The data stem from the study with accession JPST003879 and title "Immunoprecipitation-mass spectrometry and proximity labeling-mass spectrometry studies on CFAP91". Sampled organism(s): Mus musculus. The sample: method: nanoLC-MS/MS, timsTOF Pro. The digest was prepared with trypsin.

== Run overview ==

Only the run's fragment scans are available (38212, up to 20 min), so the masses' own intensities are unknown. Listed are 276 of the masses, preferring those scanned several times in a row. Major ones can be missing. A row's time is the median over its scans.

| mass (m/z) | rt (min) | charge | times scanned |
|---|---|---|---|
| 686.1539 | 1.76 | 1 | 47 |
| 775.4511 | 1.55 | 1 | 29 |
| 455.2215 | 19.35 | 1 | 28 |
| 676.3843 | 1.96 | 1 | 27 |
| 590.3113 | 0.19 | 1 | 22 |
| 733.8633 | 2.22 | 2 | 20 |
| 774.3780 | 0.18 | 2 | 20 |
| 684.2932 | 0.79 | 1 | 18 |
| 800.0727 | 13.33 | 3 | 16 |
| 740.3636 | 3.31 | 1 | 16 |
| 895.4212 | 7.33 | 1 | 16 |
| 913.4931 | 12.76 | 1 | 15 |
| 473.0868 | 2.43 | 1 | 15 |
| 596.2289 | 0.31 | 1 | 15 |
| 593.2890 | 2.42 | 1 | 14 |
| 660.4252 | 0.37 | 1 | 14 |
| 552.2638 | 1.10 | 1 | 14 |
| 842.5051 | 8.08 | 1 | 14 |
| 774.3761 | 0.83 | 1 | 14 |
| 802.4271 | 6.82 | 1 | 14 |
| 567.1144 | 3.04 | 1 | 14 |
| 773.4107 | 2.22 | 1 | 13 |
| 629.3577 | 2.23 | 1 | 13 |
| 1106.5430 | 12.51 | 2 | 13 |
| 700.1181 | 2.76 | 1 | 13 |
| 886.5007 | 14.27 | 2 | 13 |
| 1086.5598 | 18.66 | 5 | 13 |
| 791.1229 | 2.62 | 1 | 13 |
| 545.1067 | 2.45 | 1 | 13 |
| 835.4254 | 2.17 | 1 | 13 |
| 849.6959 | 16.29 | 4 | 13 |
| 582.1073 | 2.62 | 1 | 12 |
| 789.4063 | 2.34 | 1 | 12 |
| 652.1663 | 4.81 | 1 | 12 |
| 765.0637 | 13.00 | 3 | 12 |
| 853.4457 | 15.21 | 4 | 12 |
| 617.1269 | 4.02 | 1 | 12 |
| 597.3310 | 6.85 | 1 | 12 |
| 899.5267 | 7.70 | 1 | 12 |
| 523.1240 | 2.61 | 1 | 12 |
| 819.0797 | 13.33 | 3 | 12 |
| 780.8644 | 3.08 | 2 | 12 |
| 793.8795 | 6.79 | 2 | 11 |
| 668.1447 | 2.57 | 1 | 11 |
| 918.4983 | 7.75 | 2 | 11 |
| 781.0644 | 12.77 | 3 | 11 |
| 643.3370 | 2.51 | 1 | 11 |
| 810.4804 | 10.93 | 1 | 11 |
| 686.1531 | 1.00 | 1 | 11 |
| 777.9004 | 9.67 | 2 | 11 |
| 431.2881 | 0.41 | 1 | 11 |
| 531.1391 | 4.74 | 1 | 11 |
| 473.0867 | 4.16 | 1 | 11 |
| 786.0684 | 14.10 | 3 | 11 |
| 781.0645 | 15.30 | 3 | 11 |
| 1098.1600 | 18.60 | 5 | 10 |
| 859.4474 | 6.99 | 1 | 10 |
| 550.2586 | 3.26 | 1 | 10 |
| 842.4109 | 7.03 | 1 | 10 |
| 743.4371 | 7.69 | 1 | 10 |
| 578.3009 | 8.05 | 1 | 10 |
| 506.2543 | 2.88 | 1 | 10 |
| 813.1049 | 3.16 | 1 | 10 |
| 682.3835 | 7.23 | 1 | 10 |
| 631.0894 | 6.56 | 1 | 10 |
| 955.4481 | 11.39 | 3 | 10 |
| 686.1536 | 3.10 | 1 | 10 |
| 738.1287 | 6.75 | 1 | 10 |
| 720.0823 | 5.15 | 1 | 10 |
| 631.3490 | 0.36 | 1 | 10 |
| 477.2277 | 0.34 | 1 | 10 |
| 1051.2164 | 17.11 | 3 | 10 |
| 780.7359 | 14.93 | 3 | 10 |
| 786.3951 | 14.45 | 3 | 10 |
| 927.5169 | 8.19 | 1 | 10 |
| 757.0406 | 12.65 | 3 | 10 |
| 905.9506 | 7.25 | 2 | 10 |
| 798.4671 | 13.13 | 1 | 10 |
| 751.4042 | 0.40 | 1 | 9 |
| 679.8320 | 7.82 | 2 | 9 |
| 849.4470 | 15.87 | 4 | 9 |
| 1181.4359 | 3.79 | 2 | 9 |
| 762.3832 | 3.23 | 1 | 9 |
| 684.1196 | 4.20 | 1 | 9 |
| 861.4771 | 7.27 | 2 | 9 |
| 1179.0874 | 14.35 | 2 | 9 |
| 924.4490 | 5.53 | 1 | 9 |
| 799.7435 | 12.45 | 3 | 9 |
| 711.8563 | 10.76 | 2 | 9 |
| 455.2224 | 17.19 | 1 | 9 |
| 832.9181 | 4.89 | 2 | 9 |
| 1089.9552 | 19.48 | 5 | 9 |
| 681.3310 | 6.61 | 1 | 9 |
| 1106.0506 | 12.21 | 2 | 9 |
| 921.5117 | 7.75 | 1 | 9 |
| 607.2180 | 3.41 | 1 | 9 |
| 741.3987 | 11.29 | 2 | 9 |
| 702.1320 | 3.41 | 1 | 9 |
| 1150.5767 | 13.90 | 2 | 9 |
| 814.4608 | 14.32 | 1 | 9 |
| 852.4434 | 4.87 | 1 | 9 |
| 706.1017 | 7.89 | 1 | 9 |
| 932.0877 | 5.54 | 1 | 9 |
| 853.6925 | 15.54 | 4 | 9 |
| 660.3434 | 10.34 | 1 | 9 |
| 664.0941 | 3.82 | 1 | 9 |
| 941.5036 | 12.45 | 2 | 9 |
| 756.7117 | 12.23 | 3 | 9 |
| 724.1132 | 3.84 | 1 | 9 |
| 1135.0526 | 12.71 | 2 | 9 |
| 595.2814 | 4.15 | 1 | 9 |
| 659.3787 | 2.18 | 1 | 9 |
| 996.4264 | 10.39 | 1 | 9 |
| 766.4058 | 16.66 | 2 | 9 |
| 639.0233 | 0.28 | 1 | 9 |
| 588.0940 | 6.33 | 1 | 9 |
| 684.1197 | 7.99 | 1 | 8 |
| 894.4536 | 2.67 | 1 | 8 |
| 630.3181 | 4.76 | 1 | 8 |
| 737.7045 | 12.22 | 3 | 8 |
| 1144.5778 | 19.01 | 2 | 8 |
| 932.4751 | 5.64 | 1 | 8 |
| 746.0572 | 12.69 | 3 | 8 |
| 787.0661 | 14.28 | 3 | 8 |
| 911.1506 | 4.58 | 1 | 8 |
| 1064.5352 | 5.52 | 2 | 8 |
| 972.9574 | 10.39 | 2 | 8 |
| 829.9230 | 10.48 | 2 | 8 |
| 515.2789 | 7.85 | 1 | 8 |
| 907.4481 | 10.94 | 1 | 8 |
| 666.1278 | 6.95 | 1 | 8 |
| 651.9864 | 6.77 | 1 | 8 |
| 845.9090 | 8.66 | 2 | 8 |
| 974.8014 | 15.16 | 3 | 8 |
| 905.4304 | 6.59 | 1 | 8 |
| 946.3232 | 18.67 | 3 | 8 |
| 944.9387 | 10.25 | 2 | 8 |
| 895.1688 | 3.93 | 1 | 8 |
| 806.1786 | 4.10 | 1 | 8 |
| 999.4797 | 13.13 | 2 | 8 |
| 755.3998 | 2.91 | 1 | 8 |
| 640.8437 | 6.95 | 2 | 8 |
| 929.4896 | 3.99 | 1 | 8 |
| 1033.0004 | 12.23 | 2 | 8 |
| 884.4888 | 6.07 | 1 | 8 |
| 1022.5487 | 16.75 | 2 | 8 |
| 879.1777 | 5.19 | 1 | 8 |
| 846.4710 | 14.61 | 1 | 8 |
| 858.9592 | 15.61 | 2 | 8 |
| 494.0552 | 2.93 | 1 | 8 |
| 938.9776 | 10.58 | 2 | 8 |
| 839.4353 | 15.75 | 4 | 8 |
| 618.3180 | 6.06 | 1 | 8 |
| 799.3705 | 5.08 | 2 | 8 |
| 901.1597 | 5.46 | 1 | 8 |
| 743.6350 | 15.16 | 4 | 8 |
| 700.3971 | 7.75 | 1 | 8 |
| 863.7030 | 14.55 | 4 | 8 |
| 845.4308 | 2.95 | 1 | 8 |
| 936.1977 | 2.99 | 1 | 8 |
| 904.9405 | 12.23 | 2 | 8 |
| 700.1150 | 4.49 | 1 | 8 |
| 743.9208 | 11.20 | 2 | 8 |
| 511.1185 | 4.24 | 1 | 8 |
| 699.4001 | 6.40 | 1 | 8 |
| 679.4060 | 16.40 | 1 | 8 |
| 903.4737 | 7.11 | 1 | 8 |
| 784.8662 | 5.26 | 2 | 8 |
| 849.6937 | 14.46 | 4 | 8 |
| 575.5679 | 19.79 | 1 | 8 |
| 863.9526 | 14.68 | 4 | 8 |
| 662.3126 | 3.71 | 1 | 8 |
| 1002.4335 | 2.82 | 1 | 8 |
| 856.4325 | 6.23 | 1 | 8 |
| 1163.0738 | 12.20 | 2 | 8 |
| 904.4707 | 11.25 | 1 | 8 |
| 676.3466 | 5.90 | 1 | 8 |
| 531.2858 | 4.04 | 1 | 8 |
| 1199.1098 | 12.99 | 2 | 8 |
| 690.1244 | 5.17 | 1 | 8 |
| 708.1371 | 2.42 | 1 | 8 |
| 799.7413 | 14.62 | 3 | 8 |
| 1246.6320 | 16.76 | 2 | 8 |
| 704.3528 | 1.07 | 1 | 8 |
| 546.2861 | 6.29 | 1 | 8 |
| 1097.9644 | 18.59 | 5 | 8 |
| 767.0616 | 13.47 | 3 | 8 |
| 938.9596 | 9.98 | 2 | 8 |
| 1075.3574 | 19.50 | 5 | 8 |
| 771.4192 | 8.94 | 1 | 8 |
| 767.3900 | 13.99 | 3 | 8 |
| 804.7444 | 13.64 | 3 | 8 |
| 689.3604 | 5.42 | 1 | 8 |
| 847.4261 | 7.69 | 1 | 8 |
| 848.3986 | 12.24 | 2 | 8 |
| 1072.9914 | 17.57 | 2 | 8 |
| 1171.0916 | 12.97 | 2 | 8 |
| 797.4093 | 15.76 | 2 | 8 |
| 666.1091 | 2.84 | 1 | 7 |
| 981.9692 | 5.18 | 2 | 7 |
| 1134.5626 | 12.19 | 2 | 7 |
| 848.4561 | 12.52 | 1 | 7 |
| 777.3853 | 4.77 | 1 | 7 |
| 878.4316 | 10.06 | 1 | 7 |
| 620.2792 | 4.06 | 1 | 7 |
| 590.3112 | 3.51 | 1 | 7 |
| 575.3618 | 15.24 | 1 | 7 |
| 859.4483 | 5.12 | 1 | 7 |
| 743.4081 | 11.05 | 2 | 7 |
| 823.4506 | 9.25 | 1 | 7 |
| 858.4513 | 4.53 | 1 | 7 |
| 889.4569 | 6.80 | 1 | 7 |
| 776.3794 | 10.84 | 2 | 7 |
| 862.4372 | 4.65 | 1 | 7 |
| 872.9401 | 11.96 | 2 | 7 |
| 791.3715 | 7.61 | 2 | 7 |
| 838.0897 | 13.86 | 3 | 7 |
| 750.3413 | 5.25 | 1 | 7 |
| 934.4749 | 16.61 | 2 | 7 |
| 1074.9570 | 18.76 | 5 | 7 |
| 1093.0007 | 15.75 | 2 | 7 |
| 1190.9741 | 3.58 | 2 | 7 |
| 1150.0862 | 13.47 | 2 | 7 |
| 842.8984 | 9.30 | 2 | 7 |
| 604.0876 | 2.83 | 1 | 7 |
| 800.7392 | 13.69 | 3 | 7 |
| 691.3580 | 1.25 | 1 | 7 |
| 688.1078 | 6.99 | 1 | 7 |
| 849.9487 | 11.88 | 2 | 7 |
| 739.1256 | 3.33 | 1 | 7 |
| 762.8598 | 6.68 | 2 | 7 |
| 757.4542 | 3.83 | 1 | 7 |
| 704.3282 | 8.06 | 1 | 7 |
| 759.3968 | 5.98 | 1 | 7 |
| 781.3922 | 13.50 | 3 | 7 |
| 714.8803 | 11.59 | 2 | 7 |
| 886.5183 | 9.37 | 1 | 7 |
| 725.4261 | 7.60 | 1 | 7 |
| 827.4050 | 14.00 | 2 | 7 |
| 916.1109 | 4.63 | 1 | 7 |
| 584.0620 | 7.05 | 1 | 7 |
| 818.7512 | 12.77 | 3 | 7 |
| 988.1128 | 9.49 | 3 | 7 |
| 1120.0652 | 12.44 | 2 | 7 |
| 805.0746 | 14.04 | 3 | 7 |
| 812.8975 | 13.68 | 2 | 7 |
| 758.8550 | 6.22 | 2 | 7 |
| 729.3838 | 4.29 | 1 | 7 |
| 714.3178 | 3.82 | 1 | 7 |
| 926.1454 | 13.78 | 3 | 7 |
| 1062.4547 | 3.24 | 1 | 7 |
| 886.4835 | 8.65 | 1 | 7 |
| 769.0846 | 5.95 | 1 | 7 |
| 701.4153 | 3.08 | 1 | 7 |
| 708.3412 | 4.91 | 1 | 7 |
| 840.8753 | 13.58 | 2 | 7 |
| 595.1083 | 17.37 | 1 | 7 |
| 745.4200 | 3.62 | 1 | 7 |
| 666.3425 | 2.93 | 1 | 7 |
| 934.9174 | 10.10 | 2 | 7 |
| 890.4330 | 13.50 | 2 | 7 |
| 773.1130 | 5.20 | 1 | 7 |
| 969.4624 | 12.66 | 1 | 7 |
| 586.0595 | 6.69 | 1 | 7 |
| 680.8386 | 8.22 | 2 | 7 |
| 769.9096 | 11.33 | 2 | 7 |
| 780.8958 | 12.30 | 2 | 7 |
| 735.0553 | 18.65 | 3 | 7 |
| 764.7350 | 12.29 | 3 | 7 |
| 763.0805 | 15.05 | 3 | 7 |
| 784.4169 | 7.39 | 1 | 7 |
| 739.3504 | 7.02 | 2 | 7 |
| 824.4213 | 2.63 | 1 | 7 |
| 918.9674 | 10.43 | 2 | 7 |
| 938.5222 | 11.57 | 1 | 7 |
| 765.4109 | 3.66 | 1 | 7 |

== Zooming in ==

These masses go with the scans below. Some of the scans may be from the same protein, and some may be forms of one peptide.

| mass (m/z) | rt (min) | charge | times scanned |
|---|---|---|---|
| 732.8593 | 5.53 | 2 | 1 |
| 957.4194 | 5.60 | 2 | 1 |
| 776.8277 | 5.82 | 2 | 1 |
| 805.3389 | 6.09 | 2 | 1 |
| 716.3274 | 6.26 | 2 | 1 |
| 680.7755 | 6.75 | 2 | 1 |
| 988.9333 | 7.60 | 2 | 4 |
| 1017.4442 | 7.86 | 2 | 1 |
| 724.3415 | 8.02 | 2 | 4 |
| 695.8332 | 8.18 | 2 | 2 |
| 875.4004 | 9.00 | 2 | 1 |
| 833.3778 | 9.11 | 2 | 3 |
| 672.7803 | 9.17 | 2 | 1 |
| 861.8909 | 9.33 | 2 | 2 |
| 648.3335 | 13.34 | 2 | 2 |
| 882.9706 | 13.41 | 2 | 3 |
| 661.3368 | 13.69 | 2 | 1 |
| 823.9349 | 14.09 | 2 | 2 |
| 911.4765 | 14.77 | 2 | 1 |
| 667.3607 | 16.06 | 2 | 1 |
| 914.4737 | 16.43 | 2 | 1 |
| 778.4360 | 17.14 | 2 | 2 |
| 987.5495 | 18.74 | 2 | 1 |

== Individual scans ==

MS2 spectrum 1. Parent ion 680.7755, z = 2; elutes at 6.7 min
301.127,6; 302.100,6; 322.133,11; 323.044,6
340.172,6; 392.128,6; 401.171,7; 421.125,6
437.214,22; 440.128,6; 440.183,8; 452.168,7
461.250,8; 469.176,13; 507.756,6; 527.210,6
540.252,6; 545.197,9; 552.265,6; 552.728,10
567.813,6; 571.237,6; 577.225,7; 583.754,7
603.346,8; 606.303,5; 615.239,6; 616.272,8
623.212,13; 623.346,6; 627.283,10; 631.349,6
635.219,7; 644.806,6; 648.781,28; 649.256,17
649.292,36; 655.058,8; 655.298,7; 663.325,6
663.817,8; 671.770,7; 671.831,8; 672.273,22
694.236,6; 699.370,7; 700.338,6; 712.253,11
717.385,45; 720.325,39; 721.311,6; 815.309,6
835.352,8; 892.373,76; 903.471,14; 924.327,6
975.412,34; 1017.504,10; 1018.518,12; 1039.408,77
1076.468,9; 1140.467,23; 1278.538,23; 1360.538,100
Best match: [+57.0215]-YTM[+15.9949]GDAPDFDR (0.80); alternatively another sequence or form (0.20)
Identified fragments: 1360.538 precursor, 1039.408 y9, 892.373 y8, 720.325 y6, 649.292 y5, 975.412 y9-CH4SO, 1140.467 y10, 437.214 y3, 672.273 precursor-NH3^2, 623.212 b5-H2O, 469.176 b3, 712.253 b6, 322.133 b2, 835.352 y7, 577.225 b5-CH4SO, 671.770 precursor-H2O^2, 924.327 b8, 694.236 b6-H2O

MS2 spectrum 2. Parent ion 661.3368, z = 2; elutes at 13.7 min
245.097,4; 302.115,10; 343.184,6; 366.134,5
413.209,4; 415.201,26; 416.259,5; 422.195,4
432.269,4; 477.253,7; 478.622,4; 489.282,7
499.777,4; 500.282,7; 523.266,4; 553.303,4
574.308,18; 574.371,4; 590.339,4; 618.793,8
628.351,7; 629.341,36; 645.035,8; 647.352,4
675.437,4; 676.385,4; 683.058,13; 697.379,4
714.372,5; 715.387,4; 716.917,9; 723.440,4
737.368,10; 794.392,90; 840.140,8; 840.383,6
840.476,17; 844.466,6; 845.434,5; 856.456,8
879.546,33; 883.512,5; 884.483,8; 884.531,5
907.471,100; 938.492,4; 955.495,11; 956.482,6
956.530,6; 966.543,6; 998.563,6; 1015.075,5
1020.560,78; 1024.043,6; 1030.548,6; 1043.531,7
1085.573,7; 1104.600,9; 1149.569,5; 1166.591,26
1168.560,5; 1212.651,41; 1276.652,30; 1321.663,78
Best match: [+57.0215]-PM[+15.9949]ILGYWNVR (0.85); alternatively another sequence or form (0.15)
Identified fragments: 907.471 y7, 794.392 y6, 1321.663 precursor, 1020.560 y8, 629.341 precursor-CH4SO^2, 415.201 b3, 574.308 y4, 737.368 y5, 302.115 b2

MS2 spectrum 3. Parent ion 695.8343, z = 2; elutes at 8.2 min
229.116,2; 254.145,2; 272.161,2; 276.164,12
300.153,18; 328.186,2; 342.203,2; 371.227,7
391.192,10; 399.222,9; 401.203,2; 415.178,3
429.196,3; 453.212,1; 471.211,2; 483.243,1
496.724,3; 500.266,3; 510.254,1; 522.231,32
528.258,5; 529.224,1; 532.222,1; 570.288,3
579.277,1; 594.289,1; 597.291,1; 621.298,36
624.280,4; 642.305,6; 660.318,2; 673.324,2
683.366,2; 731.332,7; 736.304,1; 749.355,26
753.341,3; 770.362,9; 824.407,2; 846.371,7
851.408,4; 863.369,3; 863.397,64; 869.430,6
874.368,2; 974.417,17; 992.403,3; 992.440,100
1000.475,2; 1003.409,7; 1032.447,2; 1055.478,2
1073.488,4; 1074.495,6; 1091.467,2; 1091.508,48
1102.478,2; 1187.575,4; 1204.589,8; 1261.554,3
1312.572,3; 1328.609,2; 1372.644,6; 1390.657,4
Best match: ADIVENQVMDTR (0.99)
Identified fragments: 992.440 y8, 863.397 y7, 1091.508 y9, 621.298 y5, 522.231 y4, 749.355 y6, 300.153 b3, 276.164 y2, 391.192 y3, 399.222 b4, 770.362 b7, 1204.589 y10, 371.227 a4, 846.371 y7-NH3, 1074.495 y9-H2O 13C, 869.430 b8, 642.305 b6, 528.258 b5, 1073.488 y9-H2O, 1390.657 precursor, 1187.575 y10-NH3, 753.341 b7-NH3, 500.266 a5, 496.724 y8^2, 272.161 a3, 328.186 internal-DIV, 342.203 internal-IVE, 229.116 internal-DI, 660.318 y11^2, 1000.475 b9, 510.254 b5-H2O, 594.289 y10-NH3^2

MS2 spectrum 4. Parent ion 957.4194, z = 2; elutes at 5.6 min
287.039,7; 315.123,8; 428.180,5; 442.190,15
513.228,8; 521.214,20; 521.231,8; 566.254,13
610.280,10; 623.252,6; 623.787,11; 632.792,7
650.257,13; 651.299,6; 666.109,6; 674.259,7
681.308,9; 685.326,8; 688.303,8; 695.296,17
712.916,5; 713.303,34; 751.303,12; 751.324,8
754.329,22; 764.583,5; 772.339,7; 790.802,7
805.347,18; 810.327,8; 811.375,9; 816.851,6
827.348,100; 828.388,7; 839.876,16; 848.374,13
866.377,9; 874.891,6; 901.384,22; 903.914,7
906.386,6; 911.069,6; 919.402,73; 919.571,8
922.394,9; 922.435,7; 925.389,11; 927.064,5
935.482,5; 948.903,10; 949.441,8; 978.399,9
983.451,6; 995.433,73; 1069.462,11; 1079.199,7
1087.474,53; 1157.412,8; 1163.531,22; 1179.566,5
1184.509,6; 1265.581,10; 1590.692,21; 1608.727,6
Best match: AGE[+57.0215]APTENPAPATEQSSAE (0.15); alternatively [+57.0215]-AGEAPTENPAPATEQSSAE (0.10); alternatively another sequence or form (0.75)
Identified fragments (first sequence): 827.348 b8, 919.402 y9, 995.433 b10, 1087.474 y11, 713.303 b7, 901.384 y9-H2O, 1163.531 b12, 1590.692 b16-H2O, 521.214 y5, 695.296 b7-H2O, 442.190 internal-PTEN, 650.257 y6, 566.254 b6-H2O, 751.303 y7, 1069.462 y11-H2O, 610.280 internal-PTENPA, 948.903 precursor-NH3^2, 978.399 b10-NH3, 315.123 b3, 810.327 b8-NH3, 1184.509 y12-NH3, 906.386 b9-H2O, 1608.727 b16

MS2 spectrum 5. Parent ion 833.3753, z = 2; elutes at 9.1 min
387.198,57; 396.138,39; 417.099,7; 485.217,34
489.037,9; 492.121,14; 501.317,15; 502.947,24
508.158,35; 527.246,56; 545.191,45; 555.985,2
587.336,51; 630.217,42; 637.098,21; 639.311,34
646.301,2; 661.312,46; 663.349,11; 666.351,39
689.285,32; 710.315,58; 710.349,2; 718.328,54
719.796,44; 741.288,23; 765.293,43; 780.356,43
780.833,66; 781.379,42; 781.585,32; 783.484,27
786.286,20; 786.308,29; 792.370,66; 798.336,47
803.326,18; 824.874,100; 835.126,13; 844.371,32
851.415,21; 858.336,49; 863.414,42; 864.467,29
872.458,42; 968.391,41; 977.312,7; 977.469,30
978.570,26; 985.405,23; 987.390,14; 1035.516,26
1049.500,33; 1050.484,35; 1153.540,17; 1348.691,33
Best match: TENC[+57.0215]IANAEYIDPR (0.90)
Identified fragments: 824.874 precursor-NH3^2, 792.370 y6, 387.198 y3, 718.328 y12^2, 661.312 y11^2, 863.414 y7, 689.285 b6, 977.469 y8, 786.308 b7-NH3, 985.405 b9-H2O, 803.326 b7, 663.349 y5

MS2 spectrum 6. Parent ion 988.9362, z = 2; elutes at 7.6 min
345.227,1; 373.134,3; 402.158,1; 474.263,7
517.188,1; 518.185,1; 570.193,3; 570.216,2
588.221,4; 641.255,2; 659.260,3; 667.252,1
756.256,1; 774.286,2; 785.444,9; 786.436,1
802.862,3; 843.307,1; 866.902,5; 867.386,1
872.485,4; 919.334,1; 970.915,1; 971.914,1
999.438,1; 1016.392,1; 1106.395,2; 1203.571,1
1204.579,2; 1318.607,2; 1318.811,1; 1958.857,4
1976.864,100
Best match: DEQGSAADSEDSPTIEAVR (0.99)
Identified fragments: 1976.864 precursor, 785.444 y7, 474.263 y4, 866.902 y17^2, 588.221 b6, 872.485 y8, 802.862 y16^2, 659.260 b7, 373.134 b3, 774.286 b8, 1318.607 y12, 570.216 b6-H2O, 641.255 b7-H2O, 402.158 internal-EQGS, 1203.571 y11, 345.227 y3, 843.307 b9-H2O, 517.188 b5

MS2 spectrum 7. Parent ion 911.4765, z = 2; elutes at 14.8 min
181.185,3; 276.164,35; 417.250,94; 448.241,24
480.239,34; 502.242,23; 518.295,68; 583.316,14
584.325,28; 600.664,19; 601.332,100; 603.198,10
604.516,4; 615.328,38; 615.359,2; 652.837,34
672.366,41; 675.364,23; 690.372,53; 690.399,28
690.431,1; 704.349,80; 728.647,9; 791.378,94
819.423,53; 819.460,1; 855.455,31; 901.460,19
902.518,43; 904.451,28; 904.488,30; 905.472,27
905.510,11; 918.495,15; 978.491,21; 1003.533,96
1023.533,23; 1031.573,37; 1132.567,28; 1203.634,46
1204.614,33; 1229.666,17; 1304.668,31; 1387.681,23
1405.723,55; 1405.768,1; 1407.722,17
Best match: [+57.0215]-VFLTTAEVISQQVSDK (0.75); alternatively another sequence or form (0.25)
Identified fragments: 601.332 b5-H2O, 1003.533 y9, 417.250 b3, 791.378 y7, 704.349 y6, 518.295 b4, 1405.723 y13, 690.372 b6, 819.423 b7, 1203.634 y11, 672.366 b6-H2O, 1031.573 b9, 652.837 y12^2, 1304.668 y12, 904.488 y8, 1132.567 y10, 448.241 y4, 1387.681 y13-H2O, 1229.666 b11-NH3, 918.495 b8

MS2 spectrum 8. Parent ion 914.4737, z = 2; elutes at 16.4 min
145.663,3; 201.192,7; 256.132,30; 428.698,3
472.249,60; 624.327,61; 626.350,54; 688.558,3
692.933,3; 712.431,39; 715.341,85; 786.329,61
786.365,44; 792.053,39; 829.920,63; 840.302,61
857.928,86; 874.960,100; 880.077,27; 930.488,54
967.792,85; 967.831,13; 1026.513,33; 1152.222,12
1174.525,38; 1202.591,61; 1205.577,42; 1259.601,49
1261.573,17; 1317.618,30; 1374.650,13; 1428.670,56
Best match: [+57.0215]-ILGLGDLGC[+57.0215]NGMGIPVGK (0.35); alternatively another sequence or form (0.65)
Identified fragments: 1202.591 y12, 1428.670 b14, 626.350 b6, 1317.618 y13, 1374.650 y14

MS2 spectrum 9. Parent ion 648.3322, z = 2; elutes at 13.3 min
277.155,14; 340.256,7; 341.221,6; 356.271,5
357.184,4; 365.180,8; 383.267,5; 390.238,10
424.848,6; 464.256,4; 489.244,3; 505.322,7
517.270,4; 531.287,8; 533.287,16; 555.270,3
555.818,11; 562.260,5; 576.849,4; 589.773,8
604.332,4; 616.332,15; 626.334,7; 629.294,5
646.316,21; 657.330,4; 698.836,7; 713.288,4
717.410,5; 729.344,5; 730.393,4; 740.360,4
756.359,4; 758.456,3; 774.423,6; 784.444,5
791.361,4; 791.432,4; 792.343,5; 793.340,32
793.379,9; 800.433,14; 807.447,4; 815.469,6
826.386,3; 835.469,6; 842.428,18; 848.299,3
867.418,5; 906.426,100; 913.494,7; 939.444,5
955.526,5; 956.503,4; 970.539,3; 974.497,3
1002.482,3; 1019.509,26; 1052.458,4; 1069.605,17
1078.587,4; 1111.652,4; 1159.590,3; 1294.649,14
Best match: YLLLM[+15.9949]DLQDR (0.99)
Identified fragments: 906.426 y7, 793.340 y6, 1019.509 y8, 646.316 y5, 616.332 precursor-CH4SO^2, 277.155 b2, 390.238 b3, 531.287 y4, 340.256 internal-LLL, 629.294 y5-NH3, 1002.482 y8-NH3

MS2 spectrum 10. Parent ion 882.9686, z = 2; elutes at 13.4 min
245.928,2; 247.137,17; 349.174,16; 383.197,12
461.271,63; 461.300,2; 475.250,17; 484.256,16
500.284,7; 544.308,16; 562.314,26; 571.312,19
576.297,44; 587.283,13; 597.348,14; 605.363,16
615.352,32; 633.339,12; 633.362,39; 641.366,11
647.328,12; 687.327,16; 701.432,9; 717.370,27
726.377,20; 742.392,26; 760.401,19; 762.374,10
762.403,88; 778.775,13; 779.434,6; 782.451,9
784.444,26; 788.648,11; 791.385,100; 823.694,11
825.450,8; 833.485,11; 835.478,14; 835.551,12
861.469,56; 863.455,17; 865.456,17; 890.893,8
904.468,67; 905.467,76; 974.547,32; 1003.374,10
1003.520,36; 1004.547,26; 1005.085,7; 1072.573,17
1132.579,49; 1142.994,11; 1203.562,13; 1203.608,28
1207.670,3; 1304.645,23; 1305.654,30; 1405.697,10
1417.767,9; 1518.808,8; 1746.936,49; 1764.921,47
Best match: VFLTTAEVISQQVSDK (0.99)
Identified fragments: 791.385 y7, 762.403 b7, 905.467 y8 13C, 904.468 y8, 461.271 b4, 861.469 b8, 1132.579 y10, 1764.921 precursor, 576.297 y5, 633.362 b6, 1003.520 y9, 974.547 b9, 615.352 b6-H2O, 1305.654 y12 13C, 1203.608 y11, 562.314 b5, 1304.645 y12, 544.308 b5-H2O, 349.174 y3, 687.327 y6-NH3, 605.363 a6, 1405.697 y13, 1518.808 y14

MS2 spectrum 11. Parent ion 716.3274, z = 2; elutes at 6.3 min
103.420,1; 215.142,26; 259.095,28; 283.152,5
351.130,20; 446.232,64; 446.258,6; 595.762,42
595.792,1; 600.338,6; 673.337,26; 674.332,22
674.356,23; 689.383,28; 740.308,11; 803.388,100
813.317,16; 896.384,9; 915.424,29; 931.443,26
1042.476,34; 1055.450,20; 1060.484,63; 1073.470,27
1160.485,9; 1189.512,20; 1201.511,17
Best match: ELEEQEDLSSPR (0.99)
Identified fragments: 803.388 y7, 446.232 y4, 1060.484 y9, 1042.476 y9-H2O, 1073.470 b9, 215.142 a2, 931.443 y8, 674.356 y6, 1055.450 b9-H2O, 1189.512 y10, 740.308 b6-H2O, 1160.485 b10

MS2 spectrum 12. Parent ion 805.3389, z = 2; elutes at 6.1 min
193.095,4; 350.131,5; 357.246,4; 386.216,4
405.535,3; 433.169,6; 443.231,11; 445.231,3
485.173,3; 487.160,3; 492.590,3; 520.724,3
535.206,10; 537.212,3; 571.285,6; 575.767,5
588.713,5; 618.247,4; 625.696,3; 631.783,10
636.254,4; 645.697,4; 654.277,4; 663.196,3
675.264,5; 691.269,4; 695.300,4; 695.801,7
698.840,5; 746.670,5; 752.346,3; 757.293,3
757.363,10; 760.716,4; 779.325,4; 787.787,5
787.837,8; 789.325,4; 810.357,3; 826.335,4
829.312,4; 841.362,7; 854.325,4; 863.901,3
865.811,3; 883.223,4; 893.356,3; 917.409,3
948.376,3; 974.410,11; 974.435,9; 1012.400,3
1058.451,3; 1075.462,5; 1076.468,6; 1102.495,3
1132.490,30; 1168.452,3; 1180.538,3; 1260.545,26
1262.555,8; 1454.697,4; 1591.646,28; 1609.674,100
Best match: [+57.0215]-YEQGTGC[+57.0215]WQGPNR (0.85); alternatively another sequence or form (0.15)
Identified fragments: 1609.674 precursor, 1132.490 y10, 1260.545 y11, 443.231 y4, 757.363 y6, 535.206 b4, 974.435 y8, 571.285 y5, 1076.468 y9 13C, 1075.462 y9, 350.131 b2, 675.264 b6-H2O, 193.095 a1, 695.300 y12^2, 386.216 y3, 636.254 b5, 618.247 b5-H2O, 1058.451 y9-NH3, 917.409 y7

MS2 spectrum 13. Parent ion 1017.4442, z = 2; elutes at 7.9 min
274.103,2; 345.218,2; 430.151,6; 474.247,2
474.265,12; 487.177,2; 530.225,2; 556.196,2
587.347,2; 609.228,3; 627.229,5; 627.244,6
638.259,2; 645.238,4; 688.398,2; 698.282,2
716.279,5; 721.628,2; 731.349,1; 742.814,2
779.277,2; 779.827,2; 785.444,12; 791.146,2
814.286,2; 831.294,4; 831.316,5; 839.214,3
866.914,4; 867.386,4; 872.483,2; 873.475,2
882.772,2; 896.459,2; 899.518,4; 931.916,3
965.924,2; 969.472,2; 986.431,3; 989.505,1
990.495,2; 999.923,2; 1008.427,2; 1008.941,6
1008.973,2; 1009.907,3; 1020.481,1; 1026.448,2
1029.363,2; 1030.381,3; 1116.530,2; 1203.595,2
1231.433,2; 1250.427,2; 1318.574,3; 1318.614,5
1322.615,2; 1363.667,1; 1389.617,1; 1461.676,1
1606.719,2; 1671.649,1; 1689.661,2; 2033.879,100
Against scan 6, this peptide measures about 57.02 Da heavier. Recurring here: that scan's y3, y4, y7, y8, y11, y12 and y17^2. Moved by the same mass: that scan's b3 to 430.151, b6 to 645.238, b7 to 716.279, b8 to 831.316.
Best match: [+57.0215]-DEQGSAADSEDSPTIEAVR (0.65); alternatively D[+57.0215]EQGSAADSEDSPTIEAVR (0.05); alternatively another sequence or form (0.30)
Identified fragments (first sequence): 2033.879 precursor, 785.444 y7, 474.265 y4, 1008.941 precursor-NH3^2, 627.244 b6-H2O, 430.151 b3, 716.279 b7, 1318.614 y12, 831.316 b8, 645.238 b6, 866.914 y17^2, 1029.363 b10-H2O, 1689.661 b16, 1008.427 precursor-H2O^2, 1203.595 y11, 872.483 y8, 345.218 y3, 587.347 y5, 814.286 b8-NH3, 274.103 a2, 688.398 y6, 1231.433 b12-H2O, 487.177 b4, 698.282 b7-H2O, 1116.530 y10, 556.196 b5-H2O, 1671.649 b16-H2O, 1389.617 y13

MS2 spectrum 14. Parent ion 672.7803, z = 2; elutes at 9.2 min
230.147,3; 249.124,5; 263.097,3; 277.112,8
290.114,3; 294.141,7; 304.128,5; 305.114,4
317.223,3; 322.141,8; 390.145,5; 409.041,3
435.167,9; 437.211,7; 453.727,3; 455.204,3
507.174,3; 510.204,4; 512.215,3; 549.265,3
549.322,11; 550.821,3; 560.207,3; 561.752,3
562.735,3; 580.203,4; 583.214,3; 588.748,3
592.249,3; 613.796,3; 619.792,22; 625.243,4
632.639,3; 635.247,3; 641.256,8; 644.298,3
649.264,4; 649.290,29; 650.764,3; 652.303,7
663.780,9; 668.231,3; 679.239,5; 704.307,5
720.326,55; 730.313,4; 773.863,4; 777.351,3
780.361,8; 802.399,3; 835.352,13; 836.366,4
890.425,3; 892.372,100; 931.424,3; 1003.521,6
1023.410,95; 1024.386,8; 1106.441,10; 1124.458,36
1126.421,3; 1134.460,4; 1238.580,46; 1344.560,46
Best match: [+57.0215]-YTMGDAPDFDR (0.75); alternatively another sequence or form (0.25)
Identified fragments: 892.372 y8, 1023.410 y9, 720.326 y6, 1124.458 y10, 649.290 y5, 835.352 y7, 1106.441 y10-H2O, 435.167 b3-H2O, 322.141 b2, 437.211 y3, 294.141 a2, 304.128 b2-H2O, 510.204 b4, 290.114 internal-TMG, 562.735 y10^2, 512.215 y9^2

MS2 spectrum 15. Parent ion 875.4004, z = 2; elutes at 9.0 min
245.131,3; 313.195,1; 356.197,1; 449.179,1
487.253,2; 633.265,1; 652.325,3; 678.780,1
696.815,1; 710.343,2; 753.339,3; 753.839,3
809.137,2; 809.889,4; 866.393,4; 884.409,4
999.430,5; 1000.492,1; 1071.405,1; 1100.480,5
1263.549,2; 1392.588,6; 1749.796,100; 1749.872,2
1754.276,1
Best match: MLLEYTDSSYDEKR (0.99)
Identified fragments: 1749.796 precursor, 1392.588 y11, 999.430 y8, 1100.480 y9, 866.393 b7, 884.409 y7, 809.889 y13^2, 753.839 y12^2 13C, 753.339 y12^2, 245.131 b2, 1263.549 y10, 487.253 b4, 710.343 y5

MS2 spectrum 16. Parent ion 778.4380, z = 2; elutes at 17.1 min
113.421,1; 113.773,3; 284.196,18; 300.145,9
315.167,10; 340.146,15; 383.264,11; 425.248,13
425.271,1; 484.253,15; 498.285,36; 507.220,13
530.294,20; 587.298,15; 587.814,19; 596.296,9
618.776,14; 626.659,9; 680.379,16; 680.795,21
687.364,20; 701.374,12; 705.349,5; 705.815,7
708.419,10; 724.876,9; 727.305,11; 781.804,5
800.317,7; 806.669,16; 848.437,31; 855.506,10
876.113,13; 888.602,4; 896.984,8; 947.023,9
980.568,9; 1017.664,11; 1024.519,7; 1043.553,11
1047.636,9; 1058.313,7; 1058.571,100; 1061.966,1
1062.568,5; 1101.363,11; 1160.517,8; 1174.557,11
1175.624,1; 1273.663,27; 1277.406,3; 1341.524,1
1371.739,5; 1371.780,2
Best match: LAVVDPLFGMQPIR (0.99)
Identified fragments: 1058.571 y9, 498.285 b5, 848.437 y7, 284.196 b3, 587.298 y10^2, 701.374 y6, 383.264 b4, 1043.553 b10, 708.419 b7, 855.506 b8, 1371.739 y12

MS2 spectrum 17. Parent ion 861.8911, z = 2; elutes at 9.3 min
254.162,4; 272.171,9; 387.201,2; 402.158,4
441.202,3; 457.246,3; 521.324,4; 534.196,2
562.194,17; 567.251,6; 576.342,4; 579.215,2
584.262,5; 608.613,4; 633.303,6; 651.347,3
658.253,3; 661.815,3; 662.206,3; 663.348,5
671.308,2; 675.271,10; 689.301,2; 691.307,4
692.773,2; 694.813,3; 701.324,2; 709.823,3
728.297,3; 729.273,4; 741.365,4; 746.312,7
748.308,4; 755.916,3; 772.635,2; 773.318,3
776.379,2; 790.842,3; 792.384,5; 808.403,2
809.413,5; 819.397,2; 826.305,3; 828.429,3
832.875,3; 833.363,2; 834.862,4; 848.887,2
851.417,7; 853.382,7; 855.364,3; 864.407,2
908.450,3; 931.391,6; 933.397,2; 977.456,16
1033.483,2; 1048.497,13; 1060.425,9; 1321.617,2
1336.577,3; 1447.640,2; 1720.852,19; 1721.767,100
Relative to scan 5, this peptide measures about 57.03 Da heavier. The peaks in common include that scan's y3, y5, y6 and y8. Shifted by that mass: that scan's b6 to 746.312.
Best match: [+57.0215]-TENC[+57.0215]IANAEYIDPR (0.70); alternatively another sequence or form (0.30)
Identified fragments: 562.194 b4, 977.456 y8, 1048.497 y9, 675.271 b5, 1060.425 b9, 272.171 y2, 746.312 b6, 853.382 precursor-NH3^2, 931.391 b8, 792.384 y6, 663.348 y5, 729.273 b6-NH3, 254.162 y2-H2O, 402.158 b3, 728.297 b6-H2O, 709.823 y12-NH3^2, 1336.577 b11, 658.253 b5-NH3, 534.196 a4, 1321.617 y11, 387.201 y3

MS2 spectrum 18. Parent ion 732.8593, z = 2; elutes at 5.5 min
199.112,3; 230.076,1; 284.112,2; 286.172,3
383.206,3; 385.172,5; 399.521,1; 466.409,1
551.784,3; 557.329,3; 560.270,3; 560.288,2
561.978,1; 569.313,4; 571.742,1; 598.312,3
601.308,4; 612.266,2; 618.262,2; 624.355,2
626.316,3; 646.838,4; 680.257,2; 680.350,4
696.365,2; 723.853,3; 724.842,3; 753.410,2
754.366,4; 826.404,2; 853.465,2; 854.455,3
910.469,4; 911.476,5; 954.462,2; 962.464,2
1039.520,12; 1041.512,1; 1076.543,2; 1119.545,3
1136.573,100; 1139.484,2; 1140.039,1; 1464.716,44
Best match: [+57.0215]-DGVPEGTQLQAHR (0.55); alternatively D[+57.0215]GVPEGTQLQAHR (0.35)
Identified fragments (first sequence): 1136.573 y10, 1464.716 precursor, 1039.520 y9, 385.172 internal-PEGT, 646.838 y12^2, 910.469 y8, 1119.545 y10-NH3, 626.316 internal-PEGTQL, 723.853 precursor-H2O^2, 560.288 y10-NH3^2, 853.465 y7, 612.266 b6, 954.462 b9, 624.355 y5, 230.076 b2

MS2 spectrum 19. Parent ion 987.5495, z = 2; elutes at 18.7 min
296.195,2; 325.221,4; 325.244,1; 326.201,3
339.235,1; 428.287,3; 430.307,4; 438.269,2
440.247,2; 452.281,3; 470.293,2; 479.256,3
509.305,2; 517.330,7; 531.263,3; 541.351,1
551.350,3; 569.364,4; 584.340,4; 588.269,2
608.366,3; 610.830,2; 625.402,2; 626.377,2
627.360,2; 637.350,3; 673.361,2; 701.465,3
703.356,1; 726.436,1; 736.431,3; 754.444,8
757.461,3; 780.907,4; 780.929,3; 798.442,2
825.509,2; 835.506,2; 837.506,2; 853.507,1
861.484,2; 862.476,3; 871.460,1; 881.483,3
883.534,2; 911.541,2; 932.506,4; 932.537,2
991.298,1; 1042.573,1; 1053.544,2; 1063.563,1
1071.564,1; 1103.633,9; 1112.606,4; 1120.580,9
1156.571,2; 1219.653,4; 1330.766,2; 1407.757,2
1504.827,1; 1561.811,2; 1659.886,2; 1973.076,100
Best match: ITVVGVGQVGMAC[+57.0215]AISILGK as its M+1 isotope (0.90)
Identified fragments: 1973.076 precursor, 1120.580 y11, 754.444 b8, 517.330 y5, 780.907 y16^2, 1112.606 b12, 569.364 b6, 1219.653 y12, 430.307 y4, 701.465 y7, 608.366 b7-H2O, 736.431 b8-H2O, 452.281 b5-H2O, 551.350 b6-H2O, 932.537 y9, 470.293 b5, 296.195 b3-H2O, 1659.886 y17, 626.377 b7, 861.484 y8, 835.506 b9-H2O, 853.507 b9, 1063.563 y10, 871.460 y18-NH3^2

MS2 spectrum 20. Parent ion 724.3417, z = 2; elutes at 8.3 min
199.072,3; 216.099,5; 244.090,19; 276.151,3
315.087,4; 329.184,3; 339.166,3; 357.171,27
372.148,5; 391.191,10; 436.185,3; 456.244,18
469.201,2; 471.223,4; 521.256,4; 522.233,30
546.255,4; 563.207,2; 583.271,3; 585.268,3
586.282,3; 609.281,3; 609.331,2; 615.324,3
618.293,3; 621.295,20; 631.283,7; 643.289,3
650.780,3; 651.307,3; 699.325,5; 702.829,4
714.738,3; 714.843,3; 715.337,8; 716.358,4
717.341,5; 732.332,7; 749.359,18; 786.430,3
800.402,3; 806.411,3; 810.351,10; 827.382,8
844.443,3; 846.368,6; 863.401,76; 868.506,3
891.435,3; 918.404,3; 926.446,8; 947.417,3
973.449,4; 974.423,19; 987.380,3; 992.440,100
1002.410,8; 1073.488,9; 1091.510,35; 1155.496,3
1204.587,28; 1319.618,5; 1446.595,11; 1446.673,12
Against scan 3, this peptide measures about 57.01 Da heavier. Recurring here: scan 3's y3, y4, y5, y6, y7, y8, y9 and y10. Shifted by that mass: that scan's b3 to 357.171, b4 to 456.244, b6 to 699.325, b7 to 827.382, b8 to 926.446.
Best match: [+57.0215]-ADIVENQVMDTR (0.85); alternatively another sequence or form (0.15)
Identified fragments: 992.440 y8, 863.401 y7, 1091.510 y9, 522.233 y4, 1204.587 y10, 357.171 b3, 621.295 y5, 974.423 y8-H2O, 244.090 b2, 749.359 y6, 456.244 b4, 810.351 b7-NH3, 391.191 y3, 1073.488 y9-H2O, 715.337 precursor-H2O^2, 926.446 b8, 827.382 b7, 732.332 y6-NH3, 846.368 y7-NH3, 372.148 internal-ENQ, 699.325 b6, 1319.618 y11, 216.099 a2, 546.255 y9^2, 651.307 y11-H2O^2, 339.166 b3-H2O, 1155.496 b10-NH3, 329.184 a3

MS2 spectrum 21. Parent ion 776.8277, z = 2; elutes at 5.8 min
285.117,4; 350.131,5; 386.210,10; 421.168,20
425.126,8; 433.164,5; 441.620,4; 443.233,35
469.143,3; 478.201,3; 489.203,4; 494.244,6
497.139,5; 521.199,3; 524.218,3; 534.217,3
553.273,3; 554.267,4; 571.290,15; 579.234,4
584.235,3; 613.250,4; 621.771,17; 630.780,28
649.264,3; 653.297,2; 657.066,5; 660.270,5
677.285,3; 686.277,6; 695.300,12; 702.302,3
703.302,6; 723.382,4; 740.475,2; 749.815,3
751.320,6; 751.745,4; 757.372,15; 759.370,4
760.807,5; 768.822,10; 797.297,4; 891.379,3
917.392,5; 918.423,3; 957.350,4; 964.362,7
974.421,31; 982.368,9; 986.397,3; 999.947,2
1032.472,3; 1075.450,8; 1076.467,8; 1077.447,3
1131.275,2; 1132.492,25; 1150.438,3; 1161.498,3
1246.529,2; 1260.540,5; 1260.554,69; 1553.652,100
Compared with scan 12, this peptide measures about 57.02 Da lighter. The peaks in common include scan 12's y4, y5, y6, y7, y8, y10, y11 and y12^2. Shifted by that mass: that scan's b5 to 579.234.
Best match: YEQGTGC[+57.0215]WQGPNR (0.99)
Identified fragments: 1260.554 y11, 443.233 y4, 974.421 y8, 630.780 y11^2, 1132.492 y10, 421.168 b3, 621.771 y11-H2O^2, 571.290 y5, 757.372 y6, 695.300 y12^2, 386.210 y3, 982.368 b8, 964.362 b8-H2O, 917.392 y7, 554.267 y5-NH3, 579.234 b5, 478.201 b4, 1150.438 b10-NH3

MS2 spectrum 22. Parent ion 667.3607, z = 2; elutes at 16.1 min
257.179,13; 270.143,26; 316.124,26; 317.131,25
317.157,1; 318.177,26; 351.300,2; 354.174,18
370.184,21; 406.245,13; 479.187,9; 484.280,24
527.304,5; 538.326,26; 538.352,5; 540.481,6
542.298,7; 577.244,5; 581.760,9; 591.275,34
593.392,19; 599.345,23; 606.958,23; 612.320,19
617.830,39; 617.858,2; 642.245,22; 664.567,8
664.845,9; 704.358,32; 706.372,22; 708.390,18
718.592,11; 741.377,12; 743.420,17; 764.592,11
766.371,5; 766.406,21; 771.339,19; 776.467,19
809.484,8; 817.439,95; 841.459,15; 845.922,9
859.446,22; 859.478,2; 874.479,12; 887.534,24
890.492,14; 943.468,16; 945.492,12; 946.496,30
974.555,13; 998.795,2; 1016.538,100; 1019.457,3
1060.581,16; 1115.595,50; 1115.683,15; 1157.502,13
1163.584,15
Best match: AFVAQLLEWEK (0.99)
Identified fragments: 1016.538 y8, 817.439 y6, 1115.595 y9, 591.275 y4, 704.358 y5, 318.177 b3, 945.492 y7

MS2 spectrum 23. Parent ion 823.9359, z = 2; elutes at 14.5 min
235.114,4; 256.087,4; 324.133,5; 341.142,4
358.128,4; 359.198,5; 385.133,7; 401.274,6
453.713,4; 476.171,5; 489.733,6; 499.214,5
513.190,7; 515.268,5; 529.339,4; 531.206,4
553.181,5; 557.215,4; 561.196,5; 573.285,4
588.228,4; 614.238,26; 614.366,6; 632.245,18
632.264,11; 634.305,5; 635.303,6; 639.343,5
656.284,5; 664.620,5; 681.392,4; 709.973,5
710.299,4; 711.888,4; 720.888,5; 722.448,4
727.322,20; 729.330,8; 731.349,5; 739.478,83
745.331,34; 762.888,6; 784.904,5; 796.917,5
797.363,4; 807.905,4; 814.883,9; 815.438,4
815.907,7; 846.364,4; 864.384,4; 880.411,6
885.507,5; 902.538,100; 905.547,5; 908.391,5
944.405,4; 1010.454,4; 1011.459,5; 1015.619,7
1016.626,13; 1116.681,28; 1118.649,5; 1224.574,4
Best match: DGTEQTIYPIQIIR (0.90)
Identified fragments: 902.538 y7, 739.478 y6, 745.331 b7, 1116.681 y9, 614.238 b6-H2O, 727.322 b7-H2O, 632.245 b6, 513.190 b5-H2O, 1015.619 y8, 385.133 b4-H2O, 885.507 y7-NH3, 908.391 b8, 722.448 y6-NH3, 531.206 b5, 256.087 b3-H2O, 529.339 y4

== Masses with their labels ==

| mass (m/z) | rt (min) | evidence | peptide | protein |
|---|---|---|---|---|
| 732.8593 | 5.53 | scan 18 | [+57.0215]-DGVPEGTQLQAHR (site uncertain) | Ybx3 |
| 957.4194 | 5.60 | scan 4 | AGE[+57.0215]APTENPAPATEQSSAE (only a guess) | Ybx3, if the peptide is right |
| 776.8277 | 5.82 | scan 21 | YEQGTGC[+57.0215]WQGPNR | Prkcsh |
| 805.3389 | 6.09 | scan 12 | [+57.0215]-YEQGTGC[+57.0215]WQGPNR | Prkcsh |
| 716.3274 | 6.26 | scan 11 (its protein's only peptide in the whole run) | ELEEQEDLSSPR | Drc1 (rests on one peptide) |
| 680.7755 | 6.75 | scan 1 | [+57.0215]-YTM[+15.9949]GDAPDFDR (uncertain) | Gstm1, if the peptide is right |
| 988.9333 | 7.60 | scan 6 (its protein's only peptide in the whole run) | DEQGSAADSEDSPTIEAVR | Alad (rests on one peptide) |
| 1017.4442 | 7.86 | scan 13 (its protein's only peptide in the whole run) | [+57.0215]-DEQGSAADSEDSPTIEAVR (uncertain) | Alad, if the peptide is right (rests on one peptide) |
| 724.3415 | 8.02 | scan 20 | [+57.0215]-ADIVENQVMDTR | Gstm1 |
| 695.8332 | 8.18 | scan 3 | ADIVENQVMDTR | Gstm1 |
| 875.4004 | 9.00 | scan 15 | MLLEYTDSSYDEKR | Gstm1 |
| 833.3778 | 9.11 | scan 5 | TENC[+57.0215]IANAEYIDPR | Art3 |
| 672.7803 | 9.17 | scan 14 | [+57.0215]-YTMGDAPDFDR (uncertain) | Gstm1, if the peptide is right |
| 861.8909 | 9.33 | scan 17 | [+57.0215]-TENC[+57.0215]IANAEYIDPR (uncertain) | Art3, if the peptide is right |
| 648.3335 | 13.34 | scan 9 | YLLLM[+15.9949]DLQDR | Me1 |
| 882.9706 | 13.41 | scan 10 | VFLTTAEVISQQVSDK | Me1 |
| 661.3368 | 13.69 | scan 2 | [+57.0215]-PM[+15.9949]ILGYWNVR | Gstm1 |
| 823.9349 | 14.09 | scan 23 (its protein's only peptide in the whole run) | DGTEQTIYPIQIIR | Prss37 (rests on one peptide) |
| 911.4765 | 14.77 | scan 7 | [+57.0215]-VFLTTAEVISQQVSDK (uncertain) | Me1, if the peptide is right |
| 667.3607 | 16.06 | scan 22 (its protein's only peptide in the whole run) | AFVAQLLEWEK | Styxl1 (rests on one peptide) |
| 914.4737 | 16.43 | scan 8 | [+57.0215]-ILGLGDLGC[+57.0215]NGMGIPVGK (only a guess) | Me1, if the peptide is right |
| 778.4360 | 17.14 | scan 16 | LAVVDPLFGMQPIR | Asns |
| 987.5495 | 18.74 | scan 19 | ITVVGVGQVGMAC[+57.0215]AISILGK as its M+1 isotope | Ldhb |

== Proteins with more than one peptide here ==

- Scans 2, 3, 15 and 20: 3 peptides of Glutathione S-transferase Mu 1 (Gstm1, P10649). These scans cover residues 2-11, 19-32 and 97-108 of its 218 residues. Scans 1 and 14 may belong here too.
- Scans 9 and 10: 2 peptides of NADP-dependent malic enzyme (Me1, P06801). These scans cover residues 72-81 and 477-492 of its 572 residues. Scans 7 and 8 may belong here too.